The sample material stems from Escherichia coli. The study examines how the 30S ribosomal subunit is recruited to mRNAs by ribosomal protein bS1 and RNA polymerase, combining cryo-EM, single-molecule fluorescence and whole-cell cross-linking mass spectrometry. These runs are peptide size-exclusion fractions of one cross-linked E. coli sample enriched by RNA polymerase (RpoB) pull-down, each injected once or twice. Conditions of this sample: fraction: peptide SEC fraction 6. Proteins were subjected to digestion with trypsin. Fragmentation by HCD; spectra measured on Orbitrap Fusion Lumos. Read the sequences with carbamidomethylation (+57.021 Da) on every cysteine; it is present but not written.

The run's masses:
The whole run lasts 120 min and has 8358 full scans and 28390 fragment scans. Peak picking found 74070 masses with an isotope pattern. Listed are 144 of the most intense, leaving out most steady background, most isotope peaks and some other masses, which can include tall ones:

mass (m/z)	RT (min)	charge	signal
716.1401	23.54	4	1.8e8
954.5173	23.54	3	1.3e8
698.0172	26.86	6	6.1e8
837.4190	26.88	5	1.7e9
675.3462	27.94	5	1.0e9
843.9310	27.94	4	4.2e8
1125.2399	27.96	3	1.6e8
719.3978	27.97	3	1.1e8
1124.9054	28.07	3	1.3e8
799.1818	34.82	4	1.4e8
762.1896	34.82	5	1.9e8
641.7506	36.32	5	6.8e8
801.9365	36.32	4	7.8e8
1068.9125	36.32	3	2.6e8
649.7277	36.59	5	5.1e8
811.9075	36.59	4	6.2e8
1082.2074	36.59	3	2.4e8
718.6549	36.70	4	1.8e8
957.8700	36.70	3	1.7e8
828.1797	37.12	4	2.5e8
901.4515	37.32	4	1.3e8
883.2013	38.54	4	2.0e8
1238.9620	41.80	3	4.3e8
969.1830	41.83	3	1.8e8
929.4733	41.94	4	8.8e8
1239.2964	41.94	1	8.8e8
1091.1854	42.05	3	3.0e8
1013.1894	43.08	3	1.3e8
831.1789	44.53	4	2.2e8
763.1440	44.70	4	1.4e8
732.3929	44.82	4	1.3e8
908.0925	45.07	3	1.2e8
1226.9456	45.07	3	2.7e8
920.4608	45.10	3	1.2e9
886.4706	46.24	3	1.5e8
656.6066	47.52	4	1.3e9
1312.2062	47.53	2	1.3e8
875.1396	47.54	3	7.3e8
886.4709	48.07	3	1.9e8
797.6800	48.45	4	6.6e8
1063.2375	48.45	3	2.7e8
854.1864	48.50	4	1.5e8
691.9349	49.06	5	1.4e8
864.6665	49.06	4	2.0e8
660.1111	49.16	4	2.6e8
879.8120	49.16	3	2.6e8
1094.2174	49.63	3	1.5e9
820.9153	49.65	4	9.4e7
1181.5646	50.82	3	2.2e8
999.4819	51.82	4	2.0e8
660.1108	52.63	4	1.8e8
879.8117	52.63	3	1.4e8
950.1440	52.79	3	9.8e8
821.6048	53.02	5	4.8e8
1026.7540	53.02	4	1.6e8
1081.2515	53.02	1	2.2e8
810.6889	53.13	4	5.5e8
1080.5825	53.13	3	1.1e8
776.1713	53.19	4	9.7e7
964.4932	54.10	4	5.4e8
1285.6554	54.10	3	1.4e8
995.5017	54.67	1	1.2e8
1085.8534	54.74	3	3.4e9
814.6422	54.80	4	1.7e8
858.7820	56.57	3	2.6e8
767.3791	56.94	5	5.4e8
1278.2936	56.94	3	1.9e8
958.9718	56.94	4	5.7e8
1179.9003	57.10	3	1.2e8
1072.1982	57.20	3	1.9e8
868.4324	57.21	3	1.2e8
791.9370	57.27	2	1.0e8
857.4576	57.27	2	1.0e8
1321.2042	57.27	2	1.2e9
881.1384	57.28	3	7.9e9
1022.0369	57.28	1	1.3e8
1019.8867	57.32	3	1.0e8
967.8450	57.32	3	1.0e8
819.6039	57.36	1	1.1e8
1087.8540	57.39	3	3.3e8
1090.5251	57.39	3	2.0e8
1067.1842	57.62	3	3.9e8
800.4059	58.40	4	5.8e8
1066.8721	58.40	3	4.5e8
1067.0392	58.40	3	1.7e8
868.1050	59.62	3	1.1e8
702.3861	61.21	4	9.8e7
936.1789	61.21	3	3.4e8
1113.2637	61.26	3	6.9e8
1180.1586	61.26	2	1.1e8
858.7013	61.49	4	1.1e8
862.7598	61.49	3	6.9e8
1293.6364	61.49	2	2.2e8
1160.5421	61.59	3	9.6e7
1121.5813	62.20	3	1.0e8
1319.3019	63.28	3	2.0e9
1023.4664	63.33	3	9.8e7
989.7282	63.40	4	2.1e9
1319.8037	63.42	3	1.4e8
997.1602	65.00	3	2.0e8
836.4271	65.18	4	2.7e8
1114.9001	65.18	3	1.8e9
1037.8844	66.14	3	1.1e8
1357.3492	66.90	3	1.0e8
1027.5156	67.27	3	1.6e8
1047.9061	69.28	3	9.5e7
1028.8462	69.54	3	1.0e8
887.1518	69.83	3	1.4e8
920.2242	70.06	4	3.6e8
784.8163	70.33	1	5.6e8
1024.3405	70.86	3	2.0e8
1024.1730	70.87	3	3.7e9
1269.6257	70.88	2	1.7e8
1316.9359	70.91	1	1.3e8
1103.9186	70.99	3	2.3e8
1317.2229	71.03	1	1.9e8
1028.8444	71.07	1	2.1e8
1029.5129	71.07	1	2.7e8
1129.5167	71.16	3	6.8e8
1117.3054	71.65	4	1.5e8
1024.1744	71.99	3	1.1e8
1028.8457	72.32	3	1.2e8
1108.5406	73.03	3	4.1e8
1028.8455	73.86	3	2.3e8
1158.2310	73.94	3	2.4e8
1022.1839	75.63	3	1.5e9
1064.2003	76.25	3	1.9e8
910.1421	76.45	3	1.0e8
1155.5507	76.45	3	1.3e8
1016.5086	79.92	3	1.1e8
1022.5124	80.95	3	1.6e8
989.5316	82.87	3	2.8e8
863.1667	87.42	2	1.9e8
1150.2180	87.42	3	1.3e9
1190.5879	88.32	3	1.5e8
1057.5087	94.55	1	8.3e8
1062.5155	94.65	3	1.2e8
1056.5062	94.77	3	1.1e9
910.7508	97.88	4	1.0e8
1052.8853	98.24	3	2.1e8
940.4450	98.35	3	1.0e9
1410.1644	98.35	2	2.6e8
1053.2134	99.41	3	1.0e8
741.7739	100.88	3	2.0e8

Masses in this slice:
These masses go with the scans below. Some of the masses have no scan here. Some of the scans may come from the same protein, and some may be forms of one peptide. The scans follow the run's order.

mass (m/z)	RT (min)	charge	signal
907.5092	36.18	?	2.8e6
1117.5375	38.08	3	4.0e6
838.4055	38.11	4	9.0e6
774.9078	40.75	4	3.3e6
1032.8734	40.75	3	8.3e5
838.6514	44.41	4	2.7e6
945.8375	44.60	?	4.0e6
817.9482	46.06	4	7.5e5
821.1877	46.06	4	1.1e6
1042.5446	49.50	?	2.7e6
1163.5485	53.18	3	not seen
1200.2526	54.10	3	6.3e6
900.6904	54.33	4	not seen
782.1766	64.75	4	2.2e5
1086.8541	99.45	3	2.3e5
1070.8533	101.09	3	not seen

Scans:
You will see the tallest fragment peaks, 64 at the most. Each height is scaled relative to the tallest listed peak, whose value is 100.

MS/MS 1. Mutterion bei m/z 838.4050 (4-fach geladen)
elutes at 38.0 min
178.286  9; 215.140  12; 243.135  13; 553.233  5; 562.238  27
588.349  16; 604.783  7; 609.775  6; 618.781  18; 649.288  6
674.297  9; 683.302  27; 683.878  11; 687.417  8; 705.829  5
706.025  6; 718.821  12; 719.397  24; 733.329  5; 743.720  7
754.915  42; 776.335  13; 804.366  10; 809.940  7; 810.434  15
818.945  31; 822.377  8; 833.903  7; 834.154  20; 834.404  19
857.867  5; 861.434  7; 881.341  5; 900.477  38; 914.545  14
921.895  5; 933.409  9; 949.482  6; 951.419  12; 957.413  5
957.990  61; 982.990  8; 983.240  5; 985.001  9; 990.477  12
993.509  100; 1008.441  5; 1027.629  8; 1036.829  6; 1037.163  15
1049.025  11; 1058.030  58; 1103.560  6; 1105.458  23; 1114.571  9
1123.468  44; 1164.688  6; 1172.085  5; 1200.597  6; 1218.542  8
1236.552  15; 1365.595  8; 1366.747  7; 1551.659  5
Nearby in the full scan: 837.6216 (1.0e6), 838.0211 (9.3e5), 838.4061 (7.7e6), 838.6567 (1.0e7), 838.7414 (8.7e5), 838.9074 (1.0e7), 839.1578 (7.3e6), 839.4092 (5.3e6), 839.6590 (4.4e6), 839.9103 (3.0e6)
Candidates, best first:
#1 ELAEHNGAEGDLEADYQAASDHLNLVQTALR [near certain]
Peak labels: y18²⁺ (993.509) | y17²⁺ (957.990) | y19²⁺ (1058.030) | b11 (1123.468) | y14²⁺ (754.915) | y16²⁺ (900.477) | y15²⁺ (818.945) | b11²⁺ (562.238) | b13²⁺ (683.302) | y13²⁺ (719.397) | b11-H2O (1105.458) | parent-NH3⁴⁺ (834.154) | parent-NH3⁴⁺+i (834.404) | b12²⁺ (618.781) | y5 (588.349) | y15-NH3²⁺ (810.434) | y29³⁺+i (1037.163) | b12 (1236.552) | y8 (914.545) | b15²⁺ (776.335) | b2 (243.135) | b14²⁺ (718.821) | b9 (951.419) | a2 (215.140) | y12²⁺ (683.878) | y19-H2O²⁺ (1049.025) | b8-H2O (804.366) | b13-H2O²⁺ (674.297) | b9-H2O (933.409) | y18-NH3²⁺ (985.001) | y20²⁺ (1114.571) | b13 (1365.595) | y9 (1027.629) | b8 (822.377) | y6 (687.417) | b12-H2O (1218.542) | y12 (1366.747) | parent-H2O⁴⁺ (833.903) | y15-H2O²⁺ (809.940) | y22²⁺ (1200.597) | y10 (1164.688) | b12-H2O²⁺ (609.775) | y29³⁺ (1036.829) | y17-NH3²⁺ (949.482) | b7-H2O (733.329) | b16²⁺ (857.867) | b17²⁺ (921.895) | b15 (1551.659) | b11-H2O²⁺ (553.233) | b18²⁺ (957.413) | y21²⁺ (1172.085) | b10 (1008.441)

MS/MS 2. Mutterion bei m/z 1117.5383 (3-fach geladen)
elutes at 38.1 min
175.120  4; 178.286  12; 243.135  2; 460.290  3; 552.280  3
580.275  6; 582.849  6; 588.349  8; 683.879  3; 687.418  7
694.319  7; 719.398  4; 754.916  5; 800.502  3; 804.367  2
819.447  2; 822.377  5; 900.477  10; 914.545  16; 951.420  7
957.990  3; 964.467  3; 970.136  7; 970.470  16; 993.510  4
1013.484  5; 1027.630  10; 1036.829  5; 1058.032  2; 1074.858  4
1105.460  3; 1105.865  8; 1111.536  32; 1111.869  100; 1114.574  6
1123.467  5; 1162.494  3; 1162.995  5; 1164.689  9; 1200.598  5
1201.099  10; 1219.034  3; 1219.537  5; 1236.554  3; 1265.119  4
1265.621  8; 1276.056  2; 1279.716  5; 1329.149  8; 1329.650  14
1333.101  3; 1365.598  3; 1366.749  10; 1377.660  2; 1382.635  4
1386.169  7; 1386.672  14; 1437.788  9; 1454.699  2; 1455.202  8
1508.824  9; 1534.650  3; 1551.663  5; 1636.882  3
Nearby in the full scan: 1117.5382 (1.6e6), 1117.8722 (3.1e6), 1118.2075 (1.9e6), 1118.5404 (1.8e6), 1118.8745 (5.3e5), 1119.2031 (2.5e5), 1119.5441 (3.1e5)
The same neutral mass as scan 1, in a different charge state and at about the same time. Recurring here: that scan's y14²⁺, y16²⁺, y17²⁺, y18²⁺, y19²⁺, y20²⁺, y22²⁺ and y29³⁺.
Candidates, best first:
#1 ELAEHNGAEGDLEADYQAASDHLNLVQTALR [near certain]
Peak labels: parent-NH3³⁺ (1111.869) | parent-H2O³⁺ (1111.536) | y8 (914.545) | y26²⁺+i (1386.672) | y25²⁺+i (1329.650) | y9 (1027.630) | y22²⁺+i (1201.099) | y12 (1366.749) | y16²⁺ (900.477) | y10 (1164.689) | y13 (1437.788) | y14 (1508.824) | y23²⁺+i (1265.621) | y27²⁺+i (1455.202) | y25²⁺ (1329.149) | y5 (588.349) | y26²⁺ (1386.169) | y6 (687.418) | b6 (694.319) | b9 (951.420) | b5 (580.275) | y10²⁺ (582.849) | y20²⁺ (1114.574) | b15 (1551.663) | y14²⁺ (754.916) | b11 (1123.467) | b12-NH3 (1219.537) | y29³⁺ (1036.829) | y22²⁺ (1200.598) | y11 (1279.716) | b22²⁺+i (1162.995) | b8 (822.377) | y18²⁺ (993.510) | y23²⁺ (1265.119) | y13²⁺ (719.398) | y1 (175.120) | y7 (800.502) | y4 (460.290) | a5 (552.280) | b11-H2O (1105.460) | y12²⁺ (683.879) | y15 (1636.882) | b22²⁺ (1162.494) | b13 (1365.598) | b12 (1236.554) | b23²⁺ (1219.034) | y17²⁺ (957.990) | y26-NH3²⁺ (1377.660) | y19²⁺ (1058.032) | b8-H2O (804.367) | y27²⁺ (1454.699) | b24²⁺ (1276.056) | b2 (243.135)

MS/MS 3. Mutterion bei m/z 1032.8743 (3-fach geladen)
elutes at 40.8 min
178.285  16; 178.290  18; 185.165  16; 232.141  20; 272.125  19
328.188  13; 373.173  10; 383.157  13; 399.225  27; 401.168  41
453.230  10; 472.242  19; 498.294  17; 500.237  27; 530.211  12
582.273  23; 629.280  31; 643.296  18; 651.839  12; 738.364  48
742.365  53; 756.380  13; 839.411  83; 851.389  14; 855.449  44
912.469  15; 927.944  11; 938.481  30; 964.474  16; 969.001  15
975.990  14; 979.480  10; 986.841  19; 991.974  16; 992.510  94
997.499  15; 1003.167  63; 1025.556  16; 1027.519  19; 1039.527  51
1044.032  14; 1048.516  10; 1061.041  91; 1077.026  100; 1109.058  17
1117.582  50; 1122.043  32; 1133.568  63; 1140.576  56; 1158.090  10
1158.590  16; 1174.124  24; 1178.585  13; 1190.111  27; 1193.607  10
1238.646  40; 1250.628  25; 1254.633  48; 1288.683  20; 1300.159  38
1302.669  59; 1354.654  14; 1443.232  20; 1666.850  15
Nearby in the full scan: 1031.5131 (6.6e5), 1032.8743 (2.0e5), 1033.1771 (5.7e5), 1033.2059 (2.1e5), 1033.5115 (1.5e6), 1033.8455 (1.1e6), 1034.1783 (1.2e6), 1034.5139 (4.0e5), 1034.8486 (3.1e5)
Candidates, best first:
#1 LVDAVVNAVEHYNEIKPQLLTTGGTSDGR [very likely]
Peak labels: y13 (1302.669) | y24²⁺ (1300.159) | b4 (399.225) | y23²⁺ (1250.628) | y2 (232.141) | b5 (498.294) | a2 (185.165) | y10 (964.474) | y21²⁺+i (1158.590) | b15 (1666.850) | y9 (851.389) | y19²⁺ (1044.032) | b3 (328.188) | y13²⁺ (651.839) | y21²⁺ (1158.090) | y22²⁺ (1193.607)

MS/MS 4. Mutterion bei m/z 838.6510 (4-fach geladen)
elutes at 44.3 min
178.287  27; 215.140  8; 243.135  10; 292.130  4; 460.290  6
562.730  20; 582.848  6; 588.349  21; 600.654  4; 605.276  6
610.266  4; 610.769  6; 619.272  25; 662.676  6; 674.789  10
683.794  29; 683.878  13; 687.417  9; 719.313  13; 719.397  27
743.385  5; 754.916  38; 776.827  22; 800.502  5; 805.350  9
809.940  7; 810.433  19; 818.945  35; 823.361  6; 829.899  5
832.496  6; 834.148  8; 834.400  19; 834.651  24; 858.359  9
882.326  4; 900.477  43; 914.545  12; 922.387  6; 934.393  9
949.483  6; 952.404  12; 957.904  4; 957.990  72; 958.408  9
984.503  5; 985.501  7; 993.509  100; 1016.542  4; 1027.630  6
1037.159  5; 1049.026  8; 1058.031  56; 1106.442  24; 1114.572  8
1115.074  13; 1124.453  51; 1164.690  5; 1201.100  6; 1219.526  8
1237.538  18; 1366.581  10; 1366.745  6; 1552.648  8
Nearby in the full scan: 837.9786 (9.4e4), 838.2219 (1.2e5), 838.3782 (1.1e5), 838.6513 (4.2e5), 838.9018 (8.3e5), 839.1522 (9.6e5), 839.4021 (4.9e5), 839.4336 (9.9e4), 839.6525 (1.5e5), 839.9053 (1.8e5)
Compared with scan 2, this peptide measures about 0.98 Da heavier. The peaks in common include scan 2's y12²⁺, y13²⁺, y14²⁺, y16²⁺, y17²⁺, y18²⁺, y19²⁺ and y20²⁺. Moved by the same mass: scan 2's b8 to 823.361, b9 to 952.404, b11 to 1124.453, b12 to 1237.538, b13 to 1366.581.
Candidates, best first:
#1 ELAEHN[+0.9840]GAEGDLEADYQAASDHLNLVQTALR [very likely]
Peak labels: y18²⁺ (993.509) | y17²⁺ (957.990) | y19²⁺ (1058.031) | b11 (1124.453) | y16²⁺ (900.477) | y14²⁺ (754.916) | y15²⁺ (818.945) | b13²⁺ (683.794) | y13²⁺ (719.397) | b12²⁺ (619.272) | parent-NH3⁴⁺+i (834.651) | b11-H2O (1106.442) | b15²⁺ (776.827) | y5 (588.349) | b11²⁺ (562.730) | parent-NH3⁴⁺ (834.400) | y15-NH3²⁺ (810.433) | b12 (1237.538) | b14²⁺ (719.313) | y12²⁺ (683.878) | y20²⁺+i (1115.074) | y8 (914.545) | b9 (952.404) | b13 (1366.581) | b2 (243.135) | b13-H2O²⁺ (674.789) | b9-H2O (934.393) | b8-H2O (805.350) | b18²⁺+i (958.408) | y6 (687.417) | b16²⁺ (858.359) | y19-H2O²⁺ (1049.026) | a2 (215.140) | parent-H2O⁴⁺ (834.148) | b15 (1552.648) | y20²⁺ (1114.572) | b23²⁺ (1219.526) | y15-H2O²⁺ (809.940) | y4 (460.290) | y17-NH3²⁺ (949.483) | y12 (1366.745) | b12-H2O²⁺+i (610.769) | b8 (823.361) | y9 (1027.630) | y18³⁺ (662.676) | b17²⁺ (922.387) | y10²⁺ (582.848) | y7 (800.502) | y10 (1164.690) | y20³⁺ (743.385) | y29³⁺ (1037.159) | y18-H2O²⁺ (984.503) | b12-H2O²⁺ (610.266) | b18²⁺ (957.904) | y16³⁺ (600.654) | int. YQ (292.130)

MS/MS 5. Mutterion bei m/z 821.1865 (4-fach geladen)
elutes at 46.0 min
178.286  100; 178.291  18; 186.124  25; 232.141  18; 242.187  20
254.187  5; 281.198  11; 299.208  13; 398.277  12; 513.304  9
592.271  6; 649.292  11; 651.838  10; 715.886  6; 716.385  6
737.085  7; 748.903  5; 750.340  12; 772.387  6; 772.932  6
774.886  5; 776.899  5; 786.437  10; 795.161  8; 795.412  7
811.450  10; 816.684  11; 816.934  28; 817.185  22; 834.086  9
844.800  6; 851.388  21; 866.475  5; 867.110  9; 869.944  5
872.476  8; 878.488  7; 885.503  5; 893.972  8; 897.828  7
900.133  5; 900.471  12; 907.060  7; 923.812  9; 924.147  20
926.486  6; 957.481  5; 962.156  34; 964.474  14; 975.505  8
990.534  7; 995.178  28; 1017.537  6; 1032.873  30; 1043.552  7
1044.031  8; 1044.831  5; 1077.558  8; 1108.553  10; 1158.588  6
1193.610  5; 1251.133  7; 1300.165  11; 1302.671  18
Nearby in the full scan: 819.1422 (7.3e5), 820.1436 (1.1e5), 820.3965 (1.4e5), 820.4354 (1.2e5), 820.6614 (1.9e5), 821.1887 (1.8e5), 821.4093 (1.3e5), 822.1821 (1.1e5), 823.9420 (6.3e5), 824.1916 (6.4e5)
Against scan 3, the neutral mass is about 185.12 Da heavier. Recurring here: that scan's y2, y9, y10, y13, y13²⁺, y19²⁺, y22²⁺ and y24²⁺. Shifted by that mass: that scan's b3 to 513.304 (b5 here).
Candidates, best first:
#1 GKLVDAVVNAVEHYNEIKPQLLTTGGTSDGR [near certain]
Peak labels: y27³⁺ (962.156) | y29³⁺ (1032.873) | parent-NH3⁴⁺ (816.934) | y28³⁺ (995.178) | b2 (186.124) | parent-NH3⁴⁺+i (817.185) | y9 (851.388) | int. KL (242.187) | y26³⁺+i (924.147) | y13 (1302.671) | y2 (232.141) | y10 (964.474) | b3 (299.208) | b4 (398.277) | y8 (750.340) | y25³⁺+i (900.471) | y24²⁺ (1300.165) | b3-H2O (281.198) | y7 (649.292) | parent-H2O⁴⁺ (816.684) | y20²⁺ (1108.553) | y13²⁺ (651.838) | y26³⁺ (923.812) | y24³⁺ (867.110) | b5 (513.304) | y23³⁺ (834.086) | y11 (1077.558) | y19²⁺ (1044.031) | y18²⁺ (975.505) | y17²⁺ (893.972) | b18²⁺ (990.534) | b24³⁺ (878.488) | b17²⁺ (926.486) | y6 (592.271) | b29³⁺ (1017.537) | y14²⁺+i (716.385) | b23³⁺ (844.800) | y14²⁺ (715.886) | b16²⁺ (869.944) | y25³⁺ (900.133) | y22²⁺ (1193.610)

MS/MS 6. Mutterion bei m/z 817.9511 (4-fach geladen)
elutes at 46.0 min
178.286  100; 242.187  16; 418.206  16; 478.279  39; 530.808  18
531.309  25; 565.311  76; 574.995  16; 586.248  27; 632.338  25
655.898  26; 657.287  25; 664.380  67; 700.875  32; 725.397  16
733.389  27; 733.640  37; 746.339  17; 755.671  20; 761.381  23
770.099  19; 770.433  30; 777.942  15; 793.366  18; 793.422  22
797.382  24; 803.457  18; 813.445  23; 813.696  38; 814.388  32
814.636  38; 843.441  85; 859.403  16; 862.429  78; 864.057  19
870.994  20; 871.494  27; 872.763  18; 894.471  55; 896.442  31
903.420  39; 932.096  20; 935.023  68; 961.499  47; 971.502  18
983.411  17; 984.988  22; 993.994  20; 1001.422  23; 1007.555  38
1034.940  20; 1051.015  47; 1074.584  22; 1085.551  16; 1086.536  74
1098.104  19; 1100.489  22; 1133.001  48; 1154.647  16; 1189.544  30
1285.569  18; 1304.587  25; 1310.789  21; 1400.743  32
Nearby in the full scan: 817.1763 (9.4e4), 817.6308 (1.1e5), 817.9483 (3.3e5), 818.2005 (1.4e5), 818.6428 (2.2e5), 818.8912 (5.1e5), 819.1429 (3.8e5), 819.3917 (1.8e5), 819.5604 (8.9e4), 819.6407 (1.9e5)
Candidates, best first:
#1 KVDIKPFAIQGLPM[+15.9949]SVQPTQLVTETLNER [very likely]
Peak labels: y7 (862.429) | b17²⁺ (935.023) | y8 (961.499) | parent-NH3⁴⁺ (813.696) | y12 (1400.743) | y12²⁺ (700.875) | b21³⁺+i (770.433) | b16²⁺+i (871.494) | b12²⁺ (655.898) | y5 (632.338) | parent-H2O⁴⁺ (813.445) | y6 (761.381) | y9 (1074.584) | b12 (1310.789) | b16²⁺ (870.994) | b20²⁺ (1098.104) | b21³⁺ (770.099) | b21²⁺ (1154.647) | y3 (418.206) | b14²⁺ (777.942)

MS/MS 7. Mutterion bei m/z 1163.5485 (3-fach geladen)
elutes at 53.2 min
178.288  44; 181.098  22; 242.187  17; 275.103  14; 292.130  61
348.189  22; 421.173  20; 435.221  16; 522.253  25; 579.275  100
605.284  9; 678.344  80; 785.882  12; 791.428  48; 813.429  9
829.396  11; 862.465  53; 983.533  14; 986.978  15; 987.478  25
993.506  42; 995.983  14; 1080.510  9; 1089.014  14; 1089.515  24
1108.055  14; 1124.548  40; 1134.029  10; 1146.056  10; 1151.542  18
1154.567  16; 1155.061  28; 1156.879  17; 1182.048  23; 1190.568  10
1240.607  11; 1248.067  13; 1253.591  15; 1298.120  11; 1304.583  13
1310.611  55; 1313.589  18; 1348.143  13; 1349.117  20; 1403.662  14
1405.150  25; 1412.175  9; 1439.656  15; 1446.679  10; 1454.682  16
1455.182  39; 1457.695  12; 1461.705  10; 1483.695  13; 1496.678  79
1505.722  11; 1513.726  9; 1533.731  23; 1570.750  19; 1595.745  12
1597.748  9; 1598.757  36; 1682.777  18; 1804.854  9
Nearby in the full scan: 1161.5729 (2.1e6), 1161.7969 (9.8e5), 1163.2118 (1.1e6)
Candidates, best first:
#1 YQEGSVQTDVLHNVSFSVGEGEMMAIVGSSGSGK isolated at M+2 [near certain]
Peak labels: y7 (579.275) | y8 (678.344) | y16 (1496.678) | b2 (292.130) | y14 (1310.611) | y10 (862.465) | y9 (791.428) | y11 (993.506) | y12 (1124.548) | b27²⁺+i (1455.182) | b26²⁺ (1405.150) | y6 (522.253) | b18-NH3²⁺ (987.478) | b20²⁺+i (1089.515) | y31²⁺ (1533.731) | b22²⁺ (1182.048) | y4 (348.189) | b3 (421.173) | b14 (1570.750) | y18 (1682.777) | parent-H2O³⁺ (1156.879) | b27²⁺ (1454.682) | y5 (435.221) | b18-H2O²⁺ (986.978) | y13 (1253.591) | y15 (1439.656) | y28-NH3²⁺ (1403.662) | b20²⁺ (1089.014) | b18²⁺ (995.983) | b2-NH3 (275.103) | y27²⁺ (1348.143) | b24-NH3²⁺ (1304.583) | b14²⁺ (785.882) | y17 (1595.745) | b15²⁺ (829.396) | y23²⁺ (1134.029) | y29²⁺ (1461.705) | y24²⁺ (1190.568) | y28²⁺ (1412.175) | b16 (1804.854) | b20-NH3²⁺ (1080.510)

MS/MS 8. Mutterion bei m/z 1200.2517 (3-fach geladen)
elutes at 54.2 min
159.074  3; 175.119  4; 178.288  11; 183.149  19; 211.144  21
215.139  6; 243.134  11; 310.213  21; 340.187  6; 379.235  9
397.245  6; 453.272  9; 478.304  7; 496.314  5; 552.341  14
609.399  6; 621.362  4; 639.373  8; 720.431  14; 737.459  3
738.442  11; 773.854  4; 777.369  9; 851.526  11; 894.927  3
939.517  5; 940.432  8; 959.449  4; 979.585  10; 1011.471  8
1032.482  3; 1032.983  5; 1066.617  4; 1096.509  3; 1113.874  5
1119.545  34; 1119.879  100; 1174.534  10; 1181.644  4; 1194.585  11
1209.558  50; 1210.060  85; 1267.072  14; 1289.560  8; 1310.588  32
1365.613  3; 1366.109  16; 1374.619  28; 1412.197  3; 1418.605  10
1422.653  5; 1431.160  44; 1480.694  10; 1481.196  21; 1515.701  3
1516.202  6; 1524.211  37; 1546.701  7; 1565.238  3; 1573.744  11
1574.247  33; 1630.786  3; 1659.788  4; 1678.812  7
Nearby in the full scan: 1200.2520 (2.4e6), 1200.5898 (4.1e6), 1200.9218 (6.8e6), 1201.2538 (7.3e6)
Candidates, best first:
#1 LEPIVSVLQSDPEQFEQLKEDYAYSQQMQR [near certain]
Peak labels: y28³⁺+i (1119.879) | y19²⁺+i (1210.060) | y19²⁺ (1209.558) | y23²⁺ (1431.160) | y25²⁺ (1524.211) | y28³⁺ (1119.545) | y26²⁺+i (1574.247) | y21²⁺ (1310.588) | y22²⁺ (1374.619) | int. PI (211.144) | y24²⁺+i (1481.196) | int. PIV (310.213) | int. PI-CO (183.149) | y22-NH3²⁺ (1366.109) | y20²⁺ (1267.072) | b7-H2O (720.431) | b5 (552.341) | y26²⁺ (1573.744) | parent-NH3³⁺ (1194.585) | b7 (738.442) | b8 (851.526) | b2 (243.134) | y24²⁺ (1480.694) | y9 (1174.534) | y11 (1418.605) | b9 (979.585) | b4 (453.272) | y6 (777.369) | b6 (639.373) | y8 (1011.471) | y7 (940.432) | y10 (1289.560) | y28²⁺ (1678.812) | y12 (1546.701) | int. PIVS (397.245) | b3 (340.187) | y25-NH3²⁺+i (1516.202) | a2 (215.139) | int. PIVSVL (609.399) | int. PIVSV (496.314) | y23-NH3²⁺ (1422.653) | y16²⁺+i (1032.983) | b11 (1181.644) | b6-H2O (621.362) | y1 (175.119) | b10 (1066.617) | y12²⁺ (773.854) | y13 (1659.788) | y22-H2O²⁺ (1365.613) | y17²⁺ (1096.509) | y25-NH3²⁺ (1515.701) | y16²⁺ (1032.482) | y26-NH3²⁺ (1565.238)

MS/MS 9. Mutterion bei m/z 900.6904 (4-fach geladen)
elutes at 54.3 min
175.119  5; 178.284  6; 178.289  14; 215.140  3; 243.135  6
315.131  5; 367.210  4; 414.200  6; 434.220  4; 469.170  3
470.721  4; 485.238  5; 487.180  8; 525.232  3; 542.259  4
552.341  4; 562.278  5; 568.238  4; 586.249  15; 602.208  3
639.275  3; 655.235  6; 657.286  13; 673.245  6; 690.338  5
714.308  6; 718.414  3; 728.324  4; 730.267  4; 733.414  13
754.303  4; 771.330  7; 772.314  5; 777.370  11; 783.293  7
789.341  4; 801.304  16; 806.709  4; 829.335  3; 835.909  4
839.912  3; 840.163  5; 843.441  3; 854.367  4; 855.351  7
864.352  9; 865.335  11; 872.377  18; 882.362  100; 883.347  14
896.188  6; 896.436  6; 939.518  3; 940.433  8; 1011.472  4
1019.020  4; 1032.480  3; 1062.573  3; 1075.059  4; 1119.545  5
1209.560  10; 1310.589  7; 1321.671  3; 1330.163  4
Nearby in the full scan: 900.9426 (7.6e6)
Candidates, best first:
#1 LEPIVSVLQSDPEQFEQLKEDYAYSQQMQR isolated at M+1 [likely]
#2 LEPIVSVLQ[+0.9840]SDPEQFEQLKEDYAYSQQMQR [long shot]
Either deamidation, or the instrument picked a heavier isotope.
Peak labels (first sequence): y6 (777.370) | y19²⁺ (1209.560) | y7 (940.433) | y21²⁺ (1310.589) | parent-NH3⁴⁺+i (896.436) | parent-NH3⁴⁺ (896.188) | b2 (243.135) | y5 (690.338) | y28³⁺ (1119.545) | y4 (562.278) | y28⁴⁺+i (840.163) | y1 (175.119) | y3 (434.220) | y7²⁺ (470.721) | b23²⁺ (1330.163) | y19³⁺ (806.709) | y8 (1011.472) | b5 (552.341) | a2 (215.140) | y16²⁺ (1032.480) | y28⁴⁺ (839.912)

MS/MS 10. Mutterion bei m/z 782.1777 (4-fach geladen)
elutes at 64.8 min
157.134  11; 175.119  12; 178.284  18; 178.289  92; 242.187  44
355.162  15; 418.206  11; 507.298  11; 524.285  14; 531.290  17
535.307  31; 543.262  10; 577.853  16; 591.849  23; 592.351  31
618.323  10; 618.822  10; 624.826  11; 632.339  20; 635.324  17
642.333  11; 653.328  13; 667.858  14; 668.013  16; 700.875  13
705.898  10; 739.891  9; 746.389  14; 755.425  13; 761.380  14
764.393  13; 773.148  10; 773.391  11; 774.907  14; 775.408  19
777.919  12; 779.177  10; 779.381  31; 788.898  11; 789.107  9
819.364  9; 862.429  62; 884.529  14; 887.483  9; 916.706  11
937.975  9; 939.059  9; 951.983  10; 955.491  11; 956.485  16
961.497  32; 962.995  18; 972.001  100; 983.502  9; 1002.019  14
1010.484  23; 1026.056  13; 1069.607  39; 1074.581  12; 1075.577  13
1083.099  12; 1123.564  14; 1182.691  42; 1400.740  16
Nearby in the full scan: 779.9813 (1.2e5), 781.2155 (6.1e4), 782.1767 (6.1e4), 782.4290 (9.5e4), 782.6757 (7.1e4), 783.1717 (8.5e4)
Candidates, best first:
#1 VDIKPFAIQGLPMSVQPTQLVTETLNER isolated at M+1 [very likely]
Peak labels: y17²⁺ (972.001) | y7 (862.429) | int. IK (242.187) | b11 (1182.691) | b10 (1069.607) | y8 (961.497) | b11²⁺+i (592.351) | b10²⁺ (535.307) | b11²⁺ (591.849) | y5 (632.339) | y17-H2O²⁺ (962.995) | y4 (531.290) | y12 (1400.740) | b8 (884.529) | y6 (761.380) | y12²⁺ (700.875) | b19²⁺ (1026.056) | y9+i (1075.577) | y9 (1074.581) | y1 (175.119) | y3 (418.206) | int. PMSVQ (543.262) | b13²⁺ (705.898)

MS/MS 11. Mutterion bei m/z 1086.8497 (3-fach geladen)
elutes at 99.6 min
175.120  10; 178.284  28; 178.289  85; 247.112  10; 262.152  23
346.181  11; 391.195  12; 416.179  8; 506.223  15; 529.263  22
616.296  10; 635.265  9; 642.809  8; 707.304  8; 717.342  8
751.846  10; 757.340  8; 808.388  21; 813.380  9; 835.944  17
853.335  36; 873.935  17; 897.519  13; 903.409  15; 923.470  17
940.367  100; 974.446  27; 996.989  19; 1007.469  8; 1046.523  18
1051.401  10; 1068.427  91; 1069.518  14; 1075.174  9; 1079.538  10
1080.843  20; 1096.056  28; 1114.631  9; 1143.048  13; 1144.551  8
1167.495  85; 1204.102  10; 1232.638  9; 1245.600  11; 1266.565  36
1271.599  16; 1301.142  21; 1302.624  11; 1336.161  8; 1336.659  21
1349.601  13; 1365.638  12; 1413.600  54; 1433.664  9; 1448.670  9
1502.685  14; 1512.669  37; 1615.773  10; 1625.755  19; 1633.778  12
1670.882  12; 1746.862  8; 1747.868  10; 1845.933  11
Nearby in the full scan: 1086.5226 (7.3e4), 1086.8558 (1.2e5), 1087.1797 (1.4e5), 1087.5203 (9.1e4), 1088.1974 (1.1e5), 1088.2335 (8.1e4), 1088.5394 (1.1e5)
Candidates, best first:
#1 AESGALSTGEAIGTGMSILVM[+15.9949]VVQSW[+31.9898]EDESR [very likely]
Peak labels: y7 (940.367) | y8 (1068.427) | y9 (1167.495) | y11 (1413.600) | y12 (1512.669) | y10 (1266.565) | y6 (853.335) | b11 (974.446) | y2 (262.152) | b6 (529.263) | parent-H2O³⁺ (1080.843) | y13 (1625.755) | y23²⁺ (1271.599) | y4 (506.223) | b10 (903.409) | b12-H2O (1069.518) | b17-H2O (1502.685) | y20²⁺ (1143.048) | y11-CH4SO (1349.601) | y3 (391.195) | y25²⁺ (1365.638) | b18 (1633.778) | b14 (1245.600) | b20 (1845.933) | int. VM[+15.9949]V (346.181) | b15 (1302.624) | b7 (616.296) | y8-NH3 (1051.401) | y1 (175.120) | b19+i (1747.868) | int. VM[+15.9949] (247.112) | b18-H2O (1615.773) | b16 (1433.664) | y5 (635.265) | y13²⁺ (813.380) | y12-CH4SO (1448.670) | b8 (717.342) | b5 (416.179) | b13 (1144.551) | b19 (1746.862) | y11²⁺ (707.304) | y17²⁺ (1007.469)

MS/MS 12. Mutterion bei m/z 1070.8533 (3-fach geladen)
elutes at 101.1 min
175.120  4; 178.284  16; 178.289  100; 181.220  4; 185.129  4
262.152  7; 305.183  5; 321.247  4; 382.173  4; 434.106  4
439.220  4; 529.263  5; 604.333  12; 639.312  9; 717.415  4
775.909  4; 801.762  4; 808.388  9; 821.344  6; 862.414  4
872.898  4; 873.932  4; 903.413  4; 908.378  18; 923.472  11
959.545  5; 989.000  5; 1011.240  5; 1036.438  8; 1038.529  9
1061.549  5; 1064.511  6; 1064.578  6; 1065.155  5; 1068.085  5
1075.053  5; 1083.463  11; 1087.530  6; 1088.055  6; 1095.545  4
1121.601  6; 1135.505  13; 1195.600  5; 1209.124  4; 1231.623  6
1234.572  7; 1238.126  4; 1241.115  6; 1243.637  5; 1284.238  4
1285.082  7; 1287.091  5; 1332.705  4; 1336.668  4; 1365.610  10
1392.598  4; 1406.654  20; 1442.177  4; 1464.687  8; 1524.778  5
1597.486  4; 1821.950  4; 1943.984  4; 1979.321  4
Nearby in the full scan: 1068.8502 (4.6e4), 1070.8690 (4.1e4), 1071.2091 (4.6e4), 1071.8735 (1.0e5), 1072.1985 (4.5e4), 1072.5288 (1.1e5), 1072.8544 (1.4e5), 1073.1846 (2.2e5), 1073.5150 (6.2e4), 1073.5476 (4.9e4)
Against scan 11, the neutral mass is about 47.99 Da lighter. Recurring here: scan 11's b6, b10, y1 and y2. Shifted by that mass: that scan's y11 to 1365.610, y12 to 1464.687.
Candidates, best first:
#1 AESGALSTGEAIGTGMSILVMVVQSWEDESR [very likely]
Peak labels: y7 (908.378) | y9 (1135.505) | y11 (1365.610) | y8 (1036.438) | y12 (1464.687) | y10 (1234.572) | y2 (262.152) | y6 (821.344) | b12 (1087.530) | b6 (529.263) | b10 (903.413) | y1 (175.120)
Further peaks fit a co-eluting peptide: DALNGDGENPVPASQAIQVMELIELGIESAK, charge 3, m/z 1070.21; its peaks: y3 (305.183) | y6 (604.333) | y7 (717.415) | y9 (959.545) | y12 (1332.705)

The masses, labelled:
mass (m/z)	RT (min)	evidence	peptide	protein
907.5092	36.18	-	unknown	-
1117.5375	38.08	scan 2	ELAEHNGAEGDLEADYQAASDHLNLVQTALR	mukB
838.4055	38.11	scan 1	ELAEHNGAEGDLEADYQAASDHLNLVQTALR	mukB
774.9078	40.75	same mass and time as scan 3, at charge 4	LVDAVVNAVEHYNEIKPQLLTTGGTSDGR	dapE
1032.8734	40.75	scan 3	LVDAVVNAVEHYNEIKPQLLTTGGTSDGR	dapE
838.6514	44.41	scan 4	ELAEHN[+0.9840]GAEGDLEADYQAASDHLNLVQTALR	mukB
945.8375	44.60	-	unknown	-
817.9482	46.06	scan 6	KVDIKPFAIQGLPM[+15.9949]SVQPTQLVTETLNER	mukB
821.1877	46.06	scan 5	GKLVDAVVNAVEHYNEIKPQLLTTGGTSDGR	dapE
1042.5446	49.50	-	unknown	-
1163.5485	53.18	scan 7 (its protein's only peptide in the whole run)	YQEGSVQTDVLHNVSFSVGEGEMMAIVGSSGSGK isolated at M+2	lolD (rests on one peptide)
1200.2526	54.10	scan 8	LEPIVSVLQSDPEQFEQLKEDYAYSQQMQR	mukB
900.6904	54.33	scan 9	LEPIVSVLQSDPEQFEQLKEDYAYSQQMQR isolated at M+1 (uncertain)	mukB
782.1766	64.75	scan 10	VDIKPFAIQGLPMSVQPTQLVTETLNER isolated at M+1	mukB
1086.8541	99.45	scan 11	AESGALSTGEAIGTGMSILVM[+15.9949]VVQSW[+31.9898]EDESR	mukB
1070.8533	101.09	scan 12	AESGALSTGEAIGTGMSILVMVVQSWEDESR	mukB

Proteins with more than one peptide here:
- Scans 1, 2, 4, 6, 8, 9, 10, 11 and 12: 5 peptides of Chromosome partition protein MukB (mukB, Q8XDG0). These scans cover residues 115-143, 315-345, 922-951 and 1360-1390 of its 1486 residues.
- Scans 3 and 5: 2 peptides of Succinyl-diaminopimelate desuccinylase (dapE, Q8XBE0). These scans cover residues 298-328 of its 375 residues.